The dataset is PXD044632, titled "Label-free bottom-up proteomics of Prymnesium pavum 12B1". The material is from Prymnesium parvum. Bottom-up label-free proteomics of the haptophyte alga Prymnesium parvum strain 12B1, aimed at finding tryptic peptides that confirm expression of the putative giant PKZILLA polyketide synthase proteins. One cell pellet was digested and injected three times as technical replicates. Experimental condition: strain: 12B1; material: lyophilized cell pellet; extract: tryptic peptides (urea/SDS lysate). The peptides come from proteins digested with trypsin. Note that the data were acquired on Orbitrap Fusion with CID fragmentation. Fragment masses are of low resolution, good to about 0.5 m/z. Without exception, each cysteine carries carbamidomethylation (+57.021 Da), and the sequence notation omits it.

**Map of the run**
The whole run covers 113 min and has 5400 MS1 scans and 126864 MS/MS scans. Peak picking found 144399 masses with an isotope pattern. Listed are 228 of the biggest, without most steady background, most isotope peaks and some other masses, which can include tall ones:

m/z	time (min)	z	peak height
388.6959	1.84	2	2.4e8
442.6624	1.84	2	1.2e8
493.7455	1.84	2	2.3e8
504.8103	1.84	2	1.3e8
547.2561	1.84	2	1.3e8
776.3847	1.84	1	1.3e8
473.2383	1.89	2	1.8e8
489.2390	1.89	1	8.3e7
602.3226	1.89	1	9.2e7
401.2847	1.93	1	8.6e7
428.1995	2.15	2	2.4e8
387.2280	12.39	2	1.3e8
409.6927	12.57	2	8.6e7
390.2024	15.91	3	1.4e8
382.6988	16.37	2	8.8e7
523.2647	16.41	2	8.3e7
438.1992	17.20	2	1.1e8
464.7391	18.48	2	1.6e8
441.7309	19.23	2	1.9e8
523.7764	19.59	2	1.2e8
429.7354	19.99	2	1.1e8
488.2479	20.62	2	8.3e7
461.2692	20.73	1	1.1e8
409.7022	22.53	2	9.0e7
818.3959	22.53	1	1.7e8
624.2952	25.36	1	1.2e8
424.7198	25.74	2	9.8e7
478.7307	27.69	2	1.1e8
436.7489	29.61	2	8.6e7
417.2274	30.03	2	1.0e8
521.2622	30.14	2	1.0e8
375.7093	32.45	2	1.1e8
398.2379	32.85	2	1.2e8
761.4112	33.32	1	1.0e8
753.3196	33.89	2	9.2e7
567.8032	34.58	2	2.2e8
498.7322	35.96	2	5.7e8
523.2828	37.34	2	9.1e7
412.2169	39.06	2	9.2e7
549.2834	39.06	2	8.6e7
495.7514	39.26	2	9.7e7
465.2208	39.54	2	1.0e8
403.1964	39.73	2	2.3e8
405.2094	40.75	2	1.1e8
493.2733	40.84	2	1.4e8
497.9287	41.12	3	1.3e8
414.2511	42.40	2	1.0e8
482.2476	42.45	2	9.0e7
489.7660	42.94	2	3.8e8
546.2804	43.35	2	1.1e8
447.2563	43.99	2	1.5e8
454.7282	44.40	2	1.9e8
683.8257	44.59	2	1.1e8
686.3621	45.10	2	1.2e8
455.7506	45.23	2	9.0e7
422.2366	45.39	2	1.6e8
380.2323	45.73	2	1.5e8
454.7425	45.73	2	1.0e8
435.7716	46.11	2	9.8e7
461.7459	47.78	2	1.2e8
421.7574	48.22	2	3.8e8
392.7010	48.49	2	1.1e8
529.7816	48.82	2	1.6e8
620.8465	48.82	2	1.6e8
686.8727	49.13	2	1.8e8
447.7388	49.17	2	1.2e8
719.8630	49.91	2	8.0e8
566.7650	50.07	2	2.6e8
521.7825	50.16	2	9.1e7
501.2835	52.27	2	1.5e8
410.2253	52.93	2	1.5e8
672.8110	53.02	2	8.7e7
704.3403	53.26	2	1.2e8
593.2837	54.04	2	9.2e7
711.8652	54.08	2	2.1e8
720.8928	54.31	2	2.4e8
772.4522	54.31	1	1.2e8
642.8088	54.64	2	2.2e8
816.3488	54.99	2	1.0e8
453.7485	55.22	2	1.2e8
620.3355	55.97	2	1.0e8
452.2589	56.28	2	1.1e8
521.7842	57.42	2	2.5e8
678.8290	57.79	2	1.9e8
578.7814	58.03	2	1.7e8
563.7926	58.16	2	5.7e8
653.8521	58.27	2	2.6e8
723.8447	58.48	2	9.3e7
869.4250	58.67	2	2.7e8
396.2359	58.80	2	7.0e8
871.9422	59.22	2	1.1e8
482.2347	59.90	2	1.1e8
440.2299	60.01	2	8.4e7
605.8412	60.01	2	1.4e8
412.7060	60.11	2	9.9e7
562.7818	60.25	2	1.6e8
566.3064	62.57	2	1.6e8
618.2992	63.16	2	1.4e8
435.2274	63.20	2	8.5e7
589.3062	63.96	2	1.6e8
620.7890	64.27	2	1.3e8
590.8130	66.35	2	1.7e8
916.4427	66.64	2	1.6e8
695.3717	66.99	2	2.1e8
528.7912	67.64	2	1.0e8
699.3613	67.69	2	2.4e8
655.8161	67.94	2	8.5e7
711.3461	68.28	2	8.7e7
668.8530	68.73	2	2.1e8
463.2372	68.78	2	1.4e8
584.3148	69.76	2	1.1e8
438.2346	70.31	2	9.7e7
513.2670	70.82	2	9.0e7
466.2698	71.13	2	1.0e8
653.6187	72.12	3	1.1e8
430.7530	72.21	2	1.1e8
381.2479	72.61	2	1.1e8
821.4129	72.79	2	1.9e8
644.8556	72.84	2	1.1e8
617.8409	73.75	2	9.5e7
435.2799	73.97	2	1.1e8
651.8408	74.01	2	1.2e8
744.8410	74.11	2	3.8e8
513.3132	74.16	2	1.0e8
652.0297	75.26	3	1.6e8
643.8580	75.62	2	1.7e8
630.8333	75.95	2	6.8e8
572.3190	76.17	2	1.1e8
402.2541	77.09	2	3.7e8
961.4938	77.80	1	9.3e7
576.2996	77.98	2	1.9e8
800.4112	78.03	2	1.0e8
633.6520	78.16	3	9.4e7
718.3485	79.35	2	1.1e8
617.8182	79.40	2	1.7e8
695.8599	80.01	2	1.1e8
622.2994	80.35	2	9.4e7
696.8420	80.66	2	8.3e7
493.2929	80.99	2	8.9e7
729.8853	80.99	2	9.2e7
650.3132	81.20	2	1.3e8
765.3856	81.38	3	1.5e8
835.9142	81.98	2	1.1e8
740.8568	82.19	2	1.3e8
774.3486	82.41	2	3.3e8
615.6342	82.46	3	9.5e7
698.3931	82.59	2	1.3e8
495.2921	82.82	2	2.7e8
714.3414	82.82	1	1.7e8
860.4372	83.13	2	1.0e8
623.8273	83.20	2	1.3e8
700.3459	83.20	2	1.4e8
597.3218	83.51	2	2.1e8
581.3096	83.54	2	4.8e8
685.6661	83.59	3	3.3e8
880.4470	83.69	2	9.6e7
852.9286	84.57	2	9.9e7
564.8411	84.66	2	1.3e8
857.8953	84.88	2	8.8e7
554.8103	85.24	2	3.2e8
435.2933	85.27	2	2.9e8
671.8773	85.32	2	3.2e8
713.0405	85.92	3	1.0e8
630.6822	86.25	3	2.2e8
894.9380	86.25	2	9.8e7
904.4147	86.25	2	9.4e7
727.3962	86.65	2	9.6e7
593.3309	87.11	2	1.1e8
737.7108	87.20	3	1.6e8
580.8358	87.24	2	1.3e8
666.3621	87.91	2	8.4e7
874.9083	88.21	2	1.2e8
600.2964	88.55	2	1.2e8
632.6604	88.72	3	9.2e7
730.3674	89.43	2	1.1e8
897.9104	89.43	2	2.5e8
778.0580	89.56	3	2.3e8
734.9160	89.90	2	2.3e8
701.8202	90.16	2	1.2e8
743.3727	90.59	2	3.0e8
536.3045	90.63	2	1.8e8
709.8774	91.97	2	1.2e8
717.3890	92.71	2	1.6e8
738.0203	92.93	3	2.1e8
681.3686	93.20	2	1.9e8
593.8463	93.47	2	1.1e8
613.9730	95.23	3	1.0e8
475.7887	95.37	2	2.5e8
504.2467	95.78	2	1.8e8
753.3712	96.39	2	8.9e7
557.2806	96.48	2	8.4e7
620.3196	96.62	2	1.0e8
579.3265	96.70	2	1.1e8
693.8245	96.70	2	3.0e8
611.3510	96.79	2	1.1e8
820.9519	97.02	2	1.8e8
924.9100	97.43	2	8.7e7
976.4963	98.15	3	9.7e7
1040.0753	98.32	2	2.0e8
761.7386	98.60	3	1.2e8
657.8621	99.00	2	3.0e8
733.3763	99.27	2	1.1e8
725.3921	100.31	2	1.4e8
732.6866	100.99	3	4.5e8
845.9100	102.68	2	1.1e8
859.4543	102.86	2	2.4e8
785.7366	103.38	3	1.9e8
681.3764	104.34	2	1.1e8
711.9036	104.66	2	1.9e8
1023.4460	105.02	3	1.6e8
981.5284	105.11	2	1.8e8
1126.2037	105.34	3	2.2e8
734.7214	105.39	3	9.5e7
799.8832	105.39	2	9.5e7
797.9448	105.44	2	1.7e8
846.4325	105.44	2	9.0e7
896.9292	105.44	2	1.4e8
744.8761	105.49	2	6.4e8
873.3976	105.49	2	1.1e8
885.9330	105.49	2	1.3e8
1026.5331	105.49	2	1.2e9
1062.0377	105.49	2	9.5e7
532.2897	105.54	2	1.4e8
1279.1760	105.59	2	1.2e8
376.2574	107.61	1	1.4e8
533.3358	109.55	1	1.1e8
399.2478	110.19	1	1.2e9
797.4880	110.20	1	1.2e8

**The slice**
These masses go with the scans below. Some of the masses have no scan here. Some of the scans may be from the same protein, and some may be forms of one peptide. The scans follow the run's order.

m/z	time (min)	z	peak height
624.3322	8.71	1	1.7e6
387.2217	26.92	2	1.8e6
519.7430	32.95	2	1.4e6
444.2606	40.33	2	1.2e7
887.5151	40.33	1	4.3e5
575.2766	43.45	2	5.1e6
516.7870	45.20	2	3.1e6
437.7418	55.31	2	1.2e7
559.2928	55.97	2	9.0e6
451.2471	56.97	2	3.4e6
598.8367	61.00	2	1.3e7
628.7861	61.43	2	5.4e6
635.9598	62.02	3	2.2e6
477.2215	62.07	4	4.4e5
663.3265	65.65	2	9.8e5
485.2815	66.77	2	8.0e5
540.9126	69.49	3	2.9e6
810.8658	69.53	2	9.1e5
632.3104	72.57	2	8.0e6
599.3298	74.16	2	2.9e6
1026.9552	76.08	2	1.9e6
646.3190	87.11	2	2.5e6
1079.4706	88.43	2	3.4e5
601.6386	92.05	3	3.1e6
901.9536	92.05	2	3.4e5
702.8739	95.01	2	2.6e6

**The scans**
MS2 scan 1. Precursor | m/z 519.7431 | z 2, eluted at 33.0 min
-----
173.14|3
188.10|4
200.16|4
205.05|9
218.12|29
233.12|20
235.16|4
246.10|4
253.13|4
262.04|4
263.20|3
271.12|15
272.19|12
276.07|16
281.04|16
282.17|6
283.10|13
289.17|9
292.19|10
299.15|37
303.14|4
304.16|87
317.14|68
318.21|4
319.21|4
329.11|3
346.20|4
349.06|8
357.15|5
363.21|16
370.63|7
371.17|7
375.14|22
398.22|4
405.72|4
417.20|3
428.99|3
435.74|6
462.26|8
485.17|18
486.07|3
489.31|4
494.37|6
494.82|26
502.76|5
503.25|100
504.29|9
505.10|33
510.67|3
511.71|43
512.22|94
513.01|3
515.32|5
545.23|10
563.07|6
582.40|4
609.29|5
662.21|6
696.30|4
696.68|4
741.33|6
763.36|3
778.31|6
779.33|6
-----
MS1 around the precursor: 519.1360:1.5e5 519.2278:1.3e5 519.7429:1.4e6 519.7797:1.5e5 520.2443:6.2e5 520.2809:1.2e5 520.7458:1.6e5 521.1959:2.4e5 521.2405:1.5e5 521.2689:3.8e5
Best candidate: no reliable match

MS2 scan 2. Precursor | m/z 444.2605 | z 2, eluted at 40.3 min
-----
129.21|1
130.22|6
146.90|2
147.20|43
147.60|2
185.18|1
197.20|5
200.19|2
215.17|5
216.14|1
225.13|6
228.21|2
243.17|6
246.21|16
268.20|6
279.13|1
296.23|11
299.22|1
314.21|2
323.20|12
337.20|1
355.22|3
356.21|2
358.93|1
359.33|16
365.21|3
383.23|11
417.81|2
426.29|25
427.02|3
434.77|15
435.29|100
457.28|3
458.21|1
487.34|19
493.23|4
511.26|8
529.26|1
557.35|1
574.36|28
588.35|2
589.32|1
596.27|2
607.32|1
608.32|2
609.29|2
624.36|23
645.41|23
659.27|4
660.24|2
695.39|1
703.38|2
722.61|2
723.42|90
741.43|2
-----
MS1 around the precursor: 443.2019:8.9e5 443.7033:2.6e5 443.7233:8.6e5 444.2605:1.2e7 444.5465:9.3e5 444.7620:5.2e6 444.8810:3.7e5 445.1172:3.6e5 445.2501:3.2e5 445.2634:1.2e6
Best candidate: ELASQIVK (prob. 0.99)
Fragment ions: 147.20 = y1, 246.21 = y2, 359.33 = y3, 487.34 = y4, 574.36 = y5, 645.41 = y6, 323.20 = y6^2, 243.17 = b2, 130.22 = y1-NH3, 228.21 = y2-H2O, 225.13 = b2-H2O, 296.23 = b3-H2O, 383.23 = b4-H2O, 511.26 = b5-H2O, 624.36 = b6-H2O, 723.42 = b7-H2O, 215.17 = a2, 435.29 = p-H2O^2

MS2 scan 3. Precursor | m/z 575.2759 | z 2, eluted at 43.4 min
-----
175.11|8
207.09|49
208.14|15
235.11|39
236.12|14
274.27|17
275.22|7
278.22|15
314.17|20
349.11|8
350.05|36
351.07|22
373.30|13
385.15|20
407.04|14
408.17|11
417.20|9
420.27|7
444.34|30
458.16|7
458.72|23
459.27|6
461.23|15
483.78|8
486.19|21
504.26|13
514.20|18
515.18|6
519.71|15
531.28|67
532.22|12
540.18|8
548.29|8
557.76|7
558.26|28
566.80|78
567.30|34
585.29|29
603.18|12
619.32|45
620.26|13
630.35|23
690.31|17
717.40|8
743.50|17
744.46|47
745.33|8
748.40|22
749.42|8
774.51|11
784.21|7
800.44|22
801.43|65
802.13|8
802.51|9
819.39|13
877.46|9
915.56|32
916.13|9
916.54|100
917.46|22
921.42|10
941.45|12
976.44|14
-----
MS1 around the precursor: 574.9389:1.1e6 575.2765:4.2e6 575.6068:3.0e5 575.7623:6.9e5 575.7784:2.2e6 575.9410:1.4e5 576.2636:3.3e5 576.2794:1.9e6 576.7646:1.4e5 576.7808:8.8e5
Best candidate: AYDGPDSAVVR (prob. 0.99)
Fragment ions: 175.11 = y1, 274.27 = y2, 373.30 = y3, 444.34 = y4, 531.28 = y5, 743.50 = y7, 800.44 = y8, 915.56 = y9, 458.16 = y9^2, 235.11 = b2, 350.05 = b3, 407.04 = b4, 504.26 = b5, 619.32 = b6, 486.19 = b5-H2O, 207.09 = a2, 532.22 = y5 M+1, 620.26 = b6 M+1

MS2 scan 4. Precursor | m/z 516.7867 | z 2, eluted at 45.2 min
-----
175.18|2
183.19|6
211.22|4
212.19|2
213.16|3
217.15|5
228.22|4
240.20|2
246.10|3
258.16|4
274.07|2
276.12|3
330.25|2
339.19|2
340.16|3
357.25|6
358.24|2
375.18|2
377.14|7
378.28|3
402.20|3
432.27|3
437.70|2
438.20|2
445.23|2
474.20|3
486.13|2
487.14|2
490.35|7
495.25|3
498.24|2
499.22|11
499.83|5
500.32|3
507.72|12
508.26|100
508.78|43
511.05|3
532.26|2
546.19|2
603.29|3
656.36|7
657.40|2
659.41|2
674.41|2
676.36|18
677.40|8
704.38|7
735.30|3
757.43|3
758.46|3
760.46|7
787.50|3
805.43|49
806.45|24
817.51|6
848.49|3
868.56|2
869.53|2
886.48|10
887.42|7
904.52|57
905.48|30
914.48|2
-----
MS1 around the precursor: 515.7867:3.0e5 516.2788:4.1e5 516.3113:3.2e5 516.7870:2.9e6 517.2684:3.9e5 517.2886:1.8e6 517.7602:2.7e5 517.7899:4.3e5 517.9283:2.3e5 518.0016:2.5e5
Best candidate: KVEWLTEK (prob. 0.99)
Fragment ions: 276.12 = y2, 377.14 = y3, 490.35 = y4, 676.36 = y5, 805.43 = y6, 904.52 = y7, 228.22 = b2, 357.25 = b3, 656.36 = b5, 757.43 = b6, 886.48 = b7, 258.16 = y2-H2O, 659.41 = y5-NH3, 787.50 = y6-H2O, 211.22 = b2-NH3, 339.19 = b3-H2O, 340.16 = b3-NH3, 868.56 = b7-H2O, 508.26 = p-H2O^2, 358.24 = b3 M+1, 657.40 = b5 M+1, 677.40 = y5 M+1, 806.45 = y6 M+1, 905.48 = y7 M+1

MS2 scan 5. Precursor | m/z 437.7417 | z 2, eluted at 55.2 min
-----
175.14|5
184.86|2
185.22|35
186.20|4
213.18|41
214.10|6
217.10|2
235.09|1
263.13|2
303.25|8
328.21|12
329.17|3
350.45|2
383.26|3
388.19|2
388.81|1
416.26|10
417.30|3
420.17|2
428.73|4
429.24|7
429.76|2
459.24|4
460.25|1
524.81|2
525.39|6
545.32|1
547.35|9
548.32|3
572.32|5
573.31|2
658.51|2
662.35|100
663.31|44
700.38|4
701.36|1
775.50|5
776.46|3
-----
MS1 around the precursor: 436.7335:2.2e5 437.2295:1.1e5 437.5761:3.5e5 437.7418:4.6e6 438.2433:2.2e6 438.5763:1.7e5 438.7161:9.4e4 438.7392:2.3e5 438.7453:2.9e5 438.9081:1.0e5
Best candidate: VLDMIQR (prob. 0.98)
Fragment ions: 175.14 = y1, 303.25 = y2, 416.26 = y3, 547.35 = y4, 662.35 = y5, 775.50 = y6, 213.18 = b2, 328.21 = b3, 459.24 = b4, 572.32 = b5, 700.38 = b6, 185.22 = a2, 428.73 = p-H2O^2, 417.30 = y3 M+1, 460.25 = b4 M+1, 548.32 = y4 M+1, 573.31 = b5 M+1, 663.31 = y5 M+1, 701.36 = b6 M+1, 776.46 = y6 M+1

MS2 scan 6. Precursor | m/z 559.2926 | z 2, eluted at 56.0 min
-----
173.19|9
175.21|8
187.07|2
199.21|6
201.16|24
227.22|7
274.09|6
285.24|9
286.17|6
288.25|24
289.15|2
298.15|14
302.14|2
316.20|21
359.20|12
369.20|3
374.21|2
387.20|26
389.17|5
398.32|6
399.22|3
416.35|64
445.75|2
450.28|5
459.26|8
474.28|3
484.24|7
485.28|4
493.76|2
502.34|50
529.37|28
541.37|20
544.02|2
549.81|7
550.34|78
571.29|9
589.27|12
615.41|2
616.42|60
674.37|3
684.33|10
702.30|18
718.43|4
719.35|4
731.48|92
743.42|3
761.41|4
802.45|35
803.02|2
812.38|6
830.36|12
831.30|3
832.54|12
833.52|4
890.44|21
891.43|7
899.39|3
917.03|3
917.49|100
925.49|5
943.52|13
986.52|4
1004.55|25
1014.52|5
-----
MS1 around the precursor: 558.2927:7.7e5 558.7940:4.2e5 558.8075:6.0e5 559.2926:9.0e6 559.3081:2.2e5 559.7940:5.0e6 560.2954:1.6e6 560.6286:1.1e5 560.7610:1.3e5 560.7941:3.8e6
Best candidate: LSDADSIQLR (prob. 0.99)
Fragment ions: 175.21 = y1, 288.25 = y2, 416.35 = y3, 529.37 = y4, 616.42 = y5, 731.48 = y6, 802.45 = y7, 917.49 = y8, 459.26 = y8^2, 1004.55 = y9, 201.16 = b2, 316.20 = b3, 387.20 = b4, 502.34 = b5, 589.27 = b6, 702.30 = b7, 830.36 = b8, 943.52 = b9, 398.32 = y3-H2O, 986.52 = y9-H2O, 298.15 = b3-H2O, 369.20 = b4-H2O, 484.24 = b5-H2O, 571.29 = b6-H2O, 684.33 = b7-H2O, 812.38 = b8-H2O, 925.49 = b9-H2O, 173.19 = a2, 359.20 = a4, 474.28 = a5, 674.37 = a7, 550.34 = p-H2O^2, 831.30 = b8 M+1

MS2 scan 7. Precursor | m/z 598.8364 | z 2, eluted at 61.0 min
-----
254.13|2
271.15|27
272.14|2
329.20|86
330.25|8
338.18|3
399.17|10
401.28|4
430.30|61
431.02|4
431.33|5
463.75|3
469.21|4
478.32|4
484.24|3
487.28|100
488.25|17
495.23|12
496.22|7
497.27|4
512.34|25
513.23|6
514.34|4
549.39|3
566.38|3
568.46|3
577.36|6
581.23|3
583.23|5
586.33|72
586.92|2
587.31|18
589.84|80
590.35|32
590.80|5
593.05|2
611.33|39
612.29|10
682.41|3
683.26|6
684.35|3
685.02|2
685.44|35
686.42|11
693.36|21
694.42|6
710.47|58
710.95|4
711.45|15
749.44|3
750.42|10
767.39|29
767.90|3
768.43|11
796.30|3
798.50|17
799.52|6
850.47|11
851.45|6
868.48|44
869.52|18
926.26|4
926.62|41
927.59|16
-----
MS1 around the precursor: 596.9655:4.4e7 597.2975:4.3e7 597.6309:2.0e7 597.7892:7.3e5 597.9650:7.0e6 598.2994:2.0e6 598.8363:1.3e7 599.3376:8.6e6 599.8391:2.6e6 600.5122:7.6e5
Best candidate: NGVQLVVGTPGR (prob. 0.99)
Fragment ions: 329.20 = y3, 430.30 = y4, 487.28 = y5, 586.33 = y6, 685.44 = y7, 798.50 = y8, 926.62 = y9, 463.75 = y9^2, 271.15 = b3, 399.17 = b4, 512.34 = b5, 611.33 = b6, 710.47 = b7, 767.39 = b8, 868.48 = b9, 469.21 = y5-H2O, 254.13 = b3-NH3, 495.23 = b5-NH3, 693.36 = b7-NH3, 749.44 = b8-H2O, 750.42 = b8-NH3, 850.47 = b9-H2O, 484.24 = a5, 682.41 = a7, 589.84 = p-H2O^2, 488.25 = y5 M+1, 513.23 = b5 M+1, 612.29 = b6 M+1, 686.42 = y7 M+1, 694.42 = b7-NH3 M+1, 799.52 = y8 M+1, 869.52 = b9 M+1, 927.59 = y9 M+1

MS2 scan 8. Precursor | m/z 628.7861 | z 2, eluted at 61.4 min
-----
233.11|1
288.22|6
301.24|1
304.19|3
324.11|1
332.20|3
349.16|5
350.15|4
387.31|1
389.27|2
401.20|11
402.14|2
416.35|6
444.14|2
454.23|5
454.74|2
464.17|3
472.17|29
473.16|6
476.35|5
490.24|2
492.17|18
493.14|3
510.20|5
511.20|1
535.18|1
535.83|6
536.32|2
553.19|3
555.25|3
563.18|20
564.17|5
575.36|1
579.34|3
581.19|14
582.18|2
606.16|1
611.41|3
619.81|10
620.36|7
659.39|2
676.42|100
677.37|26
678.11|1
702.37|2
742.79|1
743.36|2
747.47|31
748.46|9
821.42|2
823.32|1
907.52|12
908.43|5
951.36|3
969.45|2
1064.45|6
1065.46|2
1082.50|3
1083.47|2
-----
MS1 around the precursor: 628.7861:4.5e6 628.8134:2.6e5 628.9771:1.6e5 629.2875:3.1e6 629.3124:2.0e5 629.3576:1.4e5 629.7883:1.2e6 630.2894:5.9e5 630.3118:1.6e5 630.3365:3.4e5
Best candidate: EGYCAPYQIR (prob. 0.99)
Fragment ions: 288.22 = y2, 416.35 = y3, 579.34 = y4, 676.42 = y5, 747.47 = y6, 907.52 = y7, 454.23 = y7^2, 535.83 = y8^2, 350.15 = b3, 510.20 = b4, 581.19 = b5, 969.45 = b8, 1082.50 = b9, 332.20 = b3-H2O, 492.17 = b4-H2O, 563.18 = b5-H2O, 951.36 = b8-H2O, 1064.45 = b9-H2O, 553.19 = a5, 619.81 = p-H2O^2, 511.20 = b4 M+1, 564.17 = b5-H2O M+1, 582.18 = b5 M+1, 677.37 = y5 M+1, 748.46 = y6 M+1, 908.43 = y7 M+1, 1083.47 = b9 M+1

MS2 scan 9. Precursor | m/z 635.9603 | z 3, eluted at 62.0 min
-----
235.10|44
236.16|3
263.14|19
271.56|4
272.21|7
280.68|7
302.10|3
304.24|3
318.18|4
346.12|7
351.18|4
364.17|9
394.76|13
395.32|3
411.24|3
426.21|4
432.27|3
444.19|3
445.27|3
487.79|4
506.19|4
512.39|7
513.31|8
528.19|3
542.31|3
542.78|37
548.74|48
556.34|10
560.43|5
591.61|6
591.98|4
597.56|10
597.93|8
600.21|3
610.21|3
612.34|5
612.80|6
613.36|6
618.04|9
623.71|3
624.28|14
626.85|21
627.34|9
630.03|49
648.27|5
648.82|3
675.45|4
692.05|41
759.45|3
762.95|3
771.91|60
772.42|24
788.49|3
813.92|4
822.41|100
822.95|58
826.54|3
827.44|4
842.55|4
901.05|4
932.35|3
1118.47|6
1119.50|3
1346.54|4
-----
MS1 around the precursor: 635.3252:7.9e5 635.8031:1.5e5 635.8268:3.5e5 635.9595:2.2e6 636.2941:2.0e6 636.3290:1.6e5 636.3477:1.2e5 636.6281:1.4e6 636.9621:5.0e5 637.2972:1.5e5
Best candidate: DFTCSAIHADLDQKER (prob. 0.99)
Fragment ions: 304.24 = y2, 432.27 = y3, 280.68 = y4^2, 675.45 = y5, 788.49 = y6, 394.76 = y6^2, 487.79 = y8^2, 556.34 = y9^2, 612.80 = y10^2, 648.27 = y11^2, 692.05 = y12^2, 771.91 = y13^2, 822.41 = y14^2, 548.74 = y14^3, 597.56 = y15^3, 263.14 = b2, 364.17 = b3, 932.35 = b8, 1118.47 = b10, 1346.54 = b12, 542.31 = y4-H2O, 346.12 = b3-H2O, 506.19 = b4-H2O, 235.10 = a2, 630.03 = p-H2O^3, 1119.50 = b10 M+1

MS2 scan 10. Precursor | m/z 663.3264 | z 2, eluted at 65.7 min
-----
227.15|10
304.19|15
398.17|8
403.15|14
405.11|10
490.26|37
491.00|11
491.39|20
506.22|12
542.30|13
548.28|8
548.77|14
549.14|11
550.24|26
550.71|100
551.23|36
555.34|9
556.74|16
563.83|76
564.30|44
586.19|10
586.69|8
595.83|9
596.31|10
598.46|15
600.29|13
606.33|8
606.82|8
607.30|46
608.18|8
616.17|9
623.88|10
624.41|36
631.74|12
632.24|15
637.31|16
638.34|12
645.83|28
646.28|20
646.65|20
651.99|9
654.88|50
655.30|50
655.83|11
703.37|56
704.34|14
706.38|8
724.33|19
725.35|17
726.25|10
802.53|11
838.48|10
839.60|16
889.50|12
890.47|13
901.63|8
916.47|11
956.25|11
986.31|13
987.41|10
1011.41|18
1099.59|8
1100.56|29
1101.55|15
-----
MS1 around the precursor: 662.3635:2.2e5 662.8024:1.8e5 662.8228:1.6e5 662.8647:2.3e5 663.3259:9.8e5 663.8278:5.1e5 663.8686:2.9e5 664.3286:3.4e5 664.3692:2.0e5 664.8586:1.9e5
Best candidate: ILNM(+15.99)NSFSVER (prob. 0.90)
Fragment ions: 304.19 = y2, 403.15 = y3, 490.26 = y4, 637.31 = y5, 724.33 = y6, 838.48 = y7, 1099.59 = y9, 550.71 = y9^2, 606.82 = y10^2, 227.15 = b2, 706.38 = y6-H2O, 655.30 = p-NH3^2

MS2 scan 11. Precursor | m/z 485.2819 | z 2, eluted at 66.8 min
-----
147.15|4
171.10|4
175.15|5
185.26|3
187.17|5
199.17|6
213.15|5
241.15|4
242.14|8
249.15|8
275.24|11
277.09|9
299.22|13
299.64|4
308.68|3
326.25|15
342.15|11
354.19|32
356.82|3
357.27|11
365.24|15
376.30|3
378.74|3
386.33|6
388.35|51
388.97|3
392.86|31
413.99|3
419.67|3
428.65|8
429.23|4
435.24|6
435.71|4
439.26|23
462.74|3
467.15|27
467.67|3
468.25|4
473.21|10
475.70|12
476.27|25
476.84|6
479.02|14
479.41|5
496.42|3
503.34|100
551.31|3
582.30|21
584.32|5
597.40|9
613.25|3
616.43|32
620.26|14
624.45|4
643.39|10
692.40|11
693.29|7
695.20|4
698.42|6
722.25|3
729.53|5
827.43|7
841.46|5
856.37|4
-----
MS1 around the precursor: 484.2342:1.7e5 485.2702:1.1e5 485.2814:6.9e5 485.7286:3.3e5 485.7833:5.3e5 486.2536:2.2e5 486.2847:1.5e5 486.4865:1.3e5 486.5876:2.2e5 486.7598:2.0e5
Best candidate: (-17.03)-QELIDLKK (prob. 0.99)
Fragment ions: 147.15 = y1, 275.24 = y2, 388.35 = y3, 503.34 = y4, 616.43 = y5, 308.68 = y5^2, 729.53 = y6, 365.24 = y6^2, 241.15 = b2, 354.19 = b3, 467.15 = b4, 582.30 = b5, 213.15 = a2, 326.25 = a3, 439.26 = a4, 476.27 = p-H2O^2

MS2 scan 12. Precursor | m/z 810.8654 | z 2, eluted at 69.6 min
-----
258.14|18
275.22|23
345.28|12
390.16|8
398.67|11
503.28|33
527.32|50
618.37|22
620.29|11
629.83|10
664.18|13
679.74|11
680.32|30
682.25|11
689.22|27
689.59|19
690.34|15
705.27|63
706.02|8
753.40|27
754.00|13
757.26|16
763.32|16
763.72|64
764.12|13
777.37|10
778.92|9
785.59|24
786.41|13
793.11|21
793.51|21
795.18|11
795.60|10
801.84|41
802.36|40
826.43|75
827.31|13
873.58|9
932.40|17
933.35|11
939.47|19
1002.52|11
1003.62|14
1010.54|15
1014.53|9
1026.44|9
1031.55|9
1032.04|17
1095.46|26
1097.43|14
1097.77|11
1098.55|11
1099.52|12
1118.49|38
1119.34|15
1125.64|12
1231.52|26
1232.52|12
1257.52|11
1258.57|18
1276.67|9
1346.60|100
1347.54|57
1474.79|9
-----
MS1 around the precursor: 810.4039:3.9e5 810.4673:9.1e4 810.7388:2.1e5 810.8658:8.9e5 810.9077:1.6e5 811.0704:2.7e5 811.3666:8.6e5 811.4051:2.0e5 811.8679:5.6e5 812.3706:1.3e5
Relative to scan 9, the neutral mass is about 285.14 Da lighter. Recurring here: that scan's b8, b10 and b12. Shifted by that mass: scan 9's y5 to 390.16 (y3 here), y6 to 503.28 (y4 here).
Best candidate: DFTCSAIHADLDQK (prob. 0.99)
Fragment ions: 275.22 = y2, 390.16 = y3, 503.28 = y4, 618.37 = y5, 689.22 = y6, 826.43 = y7, 939.47 = y8, 1010.54 = y9, 1257.52 = y11, 753.40 = y13^2, 682.25 = b6, 932.40 = b8, 1118.49 = b10, 1231.52 = b11, 1346.60 = b12, 1474.79 = b13, 258.14 = y2-NH3, 664.18 = b6-H2O, 777.37 = b7-H2O, 801.84 = p-H2O^2, 827.31 = y7 M+1, 933.35 = b8 M+1, 1119.34 = b10 M+1, 1232.52 = b11 M+1, 1347.54 = b12 M+1

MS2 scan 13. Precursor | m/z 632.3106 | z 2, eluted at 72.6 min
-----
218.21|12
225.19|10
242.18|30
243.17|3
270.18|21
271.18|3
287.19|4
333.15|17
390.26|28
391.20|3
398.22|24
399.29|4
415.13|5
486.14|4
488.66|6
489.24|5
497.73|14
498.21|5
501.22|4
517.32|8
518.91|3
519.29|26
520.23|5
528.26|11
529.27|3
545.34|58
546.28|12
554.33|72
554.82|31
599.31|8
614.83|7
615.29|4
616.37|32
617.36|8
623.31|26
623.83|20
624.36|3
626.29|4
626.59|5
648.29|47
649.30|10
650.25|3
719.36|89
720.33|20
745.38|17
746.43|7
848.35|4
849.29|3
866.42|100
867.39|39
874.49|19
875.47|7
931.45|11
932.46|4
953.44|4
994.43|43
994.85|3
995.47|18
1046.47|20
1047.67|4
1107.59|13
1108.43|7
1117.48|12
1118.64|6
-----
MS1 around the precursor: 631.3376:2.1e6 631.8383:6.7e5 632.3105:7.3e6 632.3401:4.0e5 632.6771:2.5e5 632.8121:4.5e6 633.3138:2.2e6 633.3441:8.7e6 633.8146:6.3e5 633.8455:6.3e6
Best candidate: GVLQFAEEGDAK (prob. 0.99)
Fragment ions: 218.21 = y2, 333.15 = y3, 390.26 = y4, 519.29 = y5, 648.29 = y6, 719.36 = y7, 866.42 = y8, 994.43 = y9, 497.73 = y9^2, 1107.59 = y10, 554.33 = y10^2, 270.18 = b3, 398.22 = b4, 545.34 = b5, 616.37 = b6, 745.38 = b7, 874.49 = b8, 931.45 = b9, 1046.47 = b10, 1117.48 = b11, 501.22 = y5-H2O, 848.35 = y8-H2O, 528.26 = b5-NH3, 599.31 = b6-NH3, 242.18 = a3, 517.32 = a5, 623.31 = p-H2O^2, 391.20 = y4 M+1, 399.29 = b4 M+1, 520.23 = y5 M+1, 529.27 = b5-NH3 M+1, 546.28 = b5 M+1, 617.36 = b6 M+1, 649.30 = y6 M+1, 720.33 = y7 M+1, 746.43 = b7 M+1, 867.39 = y8 M+1, 875.47 = b8 M+1, 932.46 = b9 M+1, 1047.67 = b10 M+1, 1108.43 = y10 M+1, 1118.64 = b11 M+1

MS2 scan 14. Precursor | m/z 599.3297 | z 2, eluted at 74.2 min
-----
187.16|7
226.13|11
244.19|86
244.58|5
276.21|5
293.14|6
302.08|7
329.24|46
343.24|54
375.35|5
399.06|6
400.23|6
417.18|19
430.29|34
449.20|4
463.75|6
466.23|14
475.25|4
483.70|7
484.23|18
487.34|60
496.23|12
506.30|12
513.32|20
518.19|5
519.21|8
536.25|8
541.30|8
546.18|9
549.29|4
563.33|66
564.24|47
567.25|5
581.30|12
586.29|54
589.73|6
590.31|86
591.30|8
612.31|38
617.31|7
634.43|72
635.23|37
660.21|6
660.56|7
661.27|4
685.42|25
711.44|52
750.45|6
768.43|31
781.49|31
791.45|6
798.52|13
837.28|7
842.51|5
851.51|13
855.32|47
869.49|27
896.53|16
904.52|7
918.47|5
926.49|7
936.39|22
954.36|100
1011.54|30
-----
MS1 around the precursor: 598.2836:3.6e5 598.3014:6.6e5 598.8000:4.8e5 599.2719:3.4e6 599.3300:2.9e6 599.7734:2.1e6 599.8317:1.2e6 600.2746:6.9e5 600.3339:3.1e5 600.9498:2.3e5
Relative to scan 7, this peptide measures about 0.99 Da heavier. The peaks in common include scan 7's y3, y4, y5, y6, y7, y8 and y9.
Best candidate: N(+0.98)GVQLVVGTPGR (prob. 0.95)
Fragment ions: 329.24 = y3, 430.29 = y4, 487.34 = y5, 586.29 = y6, 685.42 = y7, 343.24 = y7^2, 798.52 = y8, 926.49 = y9, 400.23 = b4, 513.32 = b5, 612.31 = b6, 711.44 = b7, 768.43 = b8, 869.49 = b9, 496.23 = b5-NH3, 750.45 = b8-H2O, 851.51 = b9-H2O, 244.19 = a3, 590.31 = p-H2O^2

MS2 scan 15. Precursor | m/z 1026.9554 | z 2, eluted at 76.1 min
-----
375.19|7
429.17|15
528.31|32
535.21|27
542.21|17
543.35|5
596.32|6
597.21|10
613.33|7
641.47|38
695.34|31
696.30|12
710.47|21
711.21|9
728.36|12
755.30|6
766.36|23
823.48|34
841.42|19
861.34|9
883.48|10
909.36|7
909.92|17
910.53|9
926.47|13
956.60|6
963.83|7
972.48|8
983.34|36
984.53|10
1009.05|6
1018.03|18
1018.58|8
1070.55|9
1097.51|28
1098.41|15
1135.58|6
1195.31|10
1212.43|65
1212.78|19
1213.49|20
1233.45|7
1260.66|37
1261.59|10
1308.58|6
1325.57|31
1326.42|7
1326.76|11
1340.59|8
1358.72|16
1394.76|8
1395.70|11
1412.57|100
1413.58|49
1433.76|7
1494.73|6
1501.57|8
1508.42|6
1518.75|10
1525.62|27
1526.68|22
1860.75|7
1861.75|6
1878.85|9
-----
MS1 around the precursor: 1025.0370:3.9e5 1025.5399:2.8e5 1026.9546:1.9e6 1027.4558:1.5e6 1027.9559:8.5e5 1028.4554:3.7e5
Best candidate: VAEEVISLDNGCACCTVR (prob. 0.99)
Fragment ions: 375.19 = y3, 535.21 = y4, 695.34 = y5, 766.36 = y6, 926.47 = y7, 983.34 = y8, 1097.51 = y9, 1212.43 = y10, 1325.57 = y11, 1412.57 = y12, 1525.62 = y13, 429.17 = b4, 528.31 = b5, 641.47 = b6, 728.36 = b7, 841.42 = b8, 956.60 = b9, 1070.55 = b10, 1358.72 = b13, 1518.75 = b14, 1878.85 = b17, 909.36 = y7-NH3, 1195.31 = y10-NH3, 1308.58 = y11-NH3, 1394.76 = y12-H2O, 1395.70 = y12-NH3, 710.47 = b7-H2O, 823.48 = b8-H2O, 1340.59 = b13-H2O, 1501.57 = b14-NH3, 1860.75 = b17-H2O, 613.33 = a6, 1018.03 = p-H2O^2, 696.30 = y5 M+1, 984.53 = y8 M+1, 1098.41 = y9 M+1, 1326.42 = y11 M+1, 1413.58 = y12 M+1, 1526.68 = y13 M+1

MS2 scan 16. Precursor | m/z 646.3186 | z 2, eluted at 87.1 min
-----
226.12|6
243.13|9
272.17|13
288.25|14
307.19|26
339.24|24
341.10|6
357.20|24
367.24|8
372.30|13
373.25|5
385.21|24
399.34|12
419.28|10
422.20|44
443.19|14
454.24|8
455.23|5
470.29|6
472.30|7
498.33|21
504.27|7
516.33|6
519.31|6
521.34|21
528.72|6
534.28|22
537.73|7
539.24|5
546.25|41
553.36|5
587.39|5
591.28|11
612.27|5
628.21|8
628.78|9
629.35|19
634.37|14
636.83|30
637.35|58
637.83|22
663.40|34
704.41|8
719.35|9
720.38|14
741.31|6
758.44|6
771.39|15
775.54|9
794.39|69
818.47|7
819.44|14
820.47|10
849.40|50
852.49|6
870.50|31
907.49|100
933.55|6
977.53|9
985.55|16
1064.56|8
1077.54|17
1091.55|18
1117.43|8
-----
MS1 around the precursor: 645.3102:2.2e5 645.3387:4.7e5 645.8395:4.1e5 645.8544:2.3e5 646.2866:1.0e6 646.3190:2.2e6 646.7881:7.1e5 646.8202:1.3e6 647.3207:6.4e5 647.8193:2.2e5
Best candidate: VDGIICLVDCK (prob. 0.99)
Fragment ions: 307.19 = y2, 422.20 = y3, 521.34 = y4, 634.37 = y5, 794.39 = y6, 907.49 = y7, 454.24 = y7^2, 1077.54 = y9, 539.24 = y9^2, 272.17 = b3, 385.21 = b4, 498.33 = b5, 771.39 = b7, 870.50 = b8, 985.55 = b9, 504.27 = y4-NH3, 367.24 = b4-H2O, 852.49 = b8-H2O, 357.20 = a4, 470.29 = a5, 637.35 = p-H2O^2

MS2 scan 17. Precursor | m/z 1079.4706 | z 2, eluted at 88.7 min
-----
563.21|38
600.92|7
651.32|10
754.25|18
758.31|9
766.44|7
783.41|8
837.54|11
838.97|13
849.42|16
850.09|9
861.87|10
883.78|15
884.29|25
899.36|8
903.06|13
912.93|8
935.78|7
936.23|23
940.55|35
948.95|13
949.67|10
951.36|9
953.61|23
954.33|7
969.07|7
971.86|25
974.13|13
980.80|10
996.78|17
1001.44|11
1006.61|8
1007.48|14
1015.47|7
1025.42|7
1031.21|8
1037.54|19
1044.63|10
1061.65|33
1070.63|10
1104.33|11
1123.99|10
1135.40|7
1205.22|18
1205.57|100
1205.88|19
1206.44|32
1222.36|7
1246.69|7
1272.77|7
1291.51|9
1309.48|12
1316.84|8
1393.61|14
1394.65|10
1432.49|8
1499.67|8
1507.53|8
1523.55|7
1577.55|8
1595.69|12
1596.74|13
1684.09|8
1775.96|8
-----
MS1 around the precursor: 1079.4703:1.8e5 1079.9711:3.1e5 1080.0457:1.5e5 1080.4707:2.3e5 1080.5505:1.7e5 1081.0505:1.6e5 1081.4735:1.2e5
Best candidate: no peptide assigned

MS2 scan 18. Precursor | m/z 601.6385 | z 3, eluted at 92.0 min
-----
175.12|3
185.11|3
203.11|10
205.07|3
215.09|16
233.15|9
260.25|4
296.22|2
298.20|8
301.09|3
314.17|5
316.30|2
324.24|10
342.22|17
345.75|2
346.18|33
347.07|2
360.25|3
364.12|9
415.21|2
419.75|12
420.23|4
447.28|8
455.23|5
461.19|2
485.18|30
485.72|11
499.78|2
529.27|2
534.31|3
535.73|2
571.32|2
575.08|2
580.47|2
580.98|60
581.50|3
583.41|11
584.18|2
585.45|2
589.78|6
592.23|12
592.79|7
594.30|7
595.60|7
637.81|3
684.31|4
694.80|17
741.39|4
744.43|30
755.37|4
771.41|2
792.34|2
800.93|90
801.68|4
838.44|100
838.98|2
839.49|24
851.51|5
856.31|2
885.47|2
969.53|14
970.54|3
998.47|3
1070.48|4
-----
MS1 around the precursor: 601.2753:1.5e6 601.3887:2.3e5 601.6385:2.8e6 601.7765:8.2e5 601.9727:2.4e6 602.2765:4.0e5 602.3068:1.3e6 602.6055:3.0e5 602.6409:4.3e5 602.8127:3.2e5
Best candidate: TTLVNYILNSPDHGMK (prob. 0.99)
Fragment ions: 684.31 = y6, 771.41 = y7, 885.47 = y8, 998.47 = y9, 499.78 = y9^2, 637.81 = y11^2, 694.80 = y12^2, 744.43 = y13^2, 800.93 = y14^2, 851.51 = y15^2, 203.11 = b2, 316.30 = b3, 415.21 = b4, 529.27 = b5, 455.23 = y4-NH3, 419.75 = y11-H2O^3, 185.11 = b2-H2O, 298.20 = b3-H2O, 175.12 = a2

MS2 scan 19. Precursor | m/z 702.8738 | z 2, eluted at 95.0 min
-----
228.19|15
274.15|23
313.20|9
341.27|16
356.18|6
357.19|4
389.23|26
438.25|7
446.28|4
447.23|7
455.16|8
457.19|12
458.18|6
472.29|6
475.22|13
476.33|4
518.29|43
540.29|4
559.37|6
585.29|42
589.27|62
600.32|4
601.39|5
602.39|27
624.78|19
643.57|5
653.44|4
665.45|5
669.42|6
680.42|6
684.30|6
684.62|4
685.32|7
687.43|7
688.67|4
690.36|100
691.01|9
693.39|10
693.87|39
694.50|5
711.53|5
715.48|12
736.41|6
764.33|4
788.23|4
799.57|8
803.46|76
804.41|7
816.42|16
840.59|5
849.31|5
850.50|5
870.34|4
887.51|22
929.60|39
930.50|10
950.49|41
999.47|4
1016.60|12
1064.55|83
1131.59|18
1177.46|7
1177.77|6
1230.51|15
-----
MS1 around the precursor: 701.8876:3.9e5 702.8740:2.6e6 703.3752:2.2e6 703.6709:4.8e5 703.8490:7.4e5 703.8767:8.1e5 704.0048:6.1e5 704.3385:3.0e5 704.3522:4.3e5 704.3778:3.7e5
Best candidate: GVAINFLTAEDVR (prob. 0.99)
Fragment ions: 274.15 = y2, 389.23 = y3, 518.29 = y4, 589.27 = y5, 690.36 = y6, 803.46 = y7, 950.49 = y8, 1064.55 = y9, 1177.77 = y10, 624.78 = y11^2, 228.19 = b3, 341.27 = b4, 455.16 = b5, 602.39 = b6, 715.48 = b7, 816.42 = b8, 887.51 = b9, 1016.60 = b10, 1131.59 = b11, 1230.51 = b12, 438.25 = b5-NH3, 585.29 = b6-NH3, 799.57 = b8-NH3, 999.47 = b10-NH3, 313.20 = a4, 687.43 = a7, 693.87 = p-H2O^2, 804.41 = y7 M+1

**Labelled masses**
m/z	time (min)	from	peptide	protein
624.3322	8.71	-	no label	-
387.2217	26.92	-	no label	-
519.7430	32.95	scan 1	no label	-
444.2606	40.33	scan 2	ELASQIVK	RNA helicase (A0AB34JBV0)
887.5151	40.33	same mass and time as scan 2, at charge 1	ELASQIVK	RNA helicase (A0AB34JBV0)
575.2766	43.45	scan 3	AYDGPDSAVVR	CobW C-terminal domain-containing protein (A0AB34KC63)
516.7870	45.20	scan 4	KVEWLTEK	RNA helicase (A0AB34JBV0)
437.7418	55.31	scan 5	VLDMIQR	RNA helicase (A0AB34JBV0)
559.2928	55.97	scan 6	LSDADSIQLR	CobW C-terminal domain-containing protein (A0AB34KC63)
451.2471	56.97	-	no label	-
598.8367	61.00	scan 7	NGVQLVVGTPGR	RNA helicase (A0AB34JBV0)
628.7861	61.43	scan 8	EGYCAPYQIR	CobW C-terminal domain-containing protein (A0AB34KC63)
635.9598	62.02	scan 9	DFTCSAIHADLDQKER	RNA helicase (A0AB34JBV0)
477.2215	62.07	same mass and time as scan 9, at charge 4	DFTCSAIHADLDQKER	RNA helicase (A0AB34JBV0)
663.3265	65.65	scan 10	ILNM(+15.99)NSFSVER	CobW C-terminal domain-containing protein (A0AB34KC63)
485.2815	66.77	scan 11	(-17.03)-QELIDLKK	CobW C-terminal domain-containing protein (A0AB34KC63)
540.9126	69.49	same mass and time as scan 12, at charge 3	DFTCSAIHADLDQK	RNA helicase (A0AB34JBV0)
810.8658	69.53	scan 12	DFTCSAIHADLDQK	RNA helicase (A0AB34JBV0)
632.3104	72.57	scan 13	GVLQFAEEGDAK	CobW C-terminal domain-containing protein (A0AB34KC63)
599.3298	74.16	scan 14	N(+0.98)GVQLVVGTPGR	RNA helicase (A0AB34JBV0)
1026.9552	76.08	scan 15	VAEEVISLDNGCACCTVR	CobW C-terminal domain-containing protein (A0AB34KC63)
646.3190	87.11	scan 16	VDGIICLVDCK	CobW C-terminal domain-containing protein (A0AB34KC63)
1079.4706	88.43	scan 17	no label	-
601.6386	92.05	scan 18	TTLVNYILNSPDHGMK	CobW C-terminal domain-containing protein (A0AB34KC63)
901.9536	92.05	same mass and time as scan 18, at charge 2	TTLVNYILNSPDHGMK	CobW C-terminal domain-containing protein (A0AB34KC63)
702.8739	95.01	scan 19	GVAINFLTAEDVR	RNA helicase (A0AB34JBV0)

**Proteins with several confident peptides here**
- Scans 2, 4, 5, 7, 9, 12, 14 and 19: 7 peptides of RNA helicase (AB1Y20_002675, A0AB34JBV0). These scans cover residues 109-116, 147-165, 281-288, 293-308 and 367-379 of its 403 residues.
- Scans 3, 6, 8, 10, 11, 13, 15, 16 and 18: 9 peptides of CobW C-terminal domain-containing protein (AB1Y20_000960, A0AB34KC63). These scans cover residues 5-14, 45-54, 74-84, 116-131, 155-172, 221-231, 270-277, 301-311 and 424-435 of its 485 residues.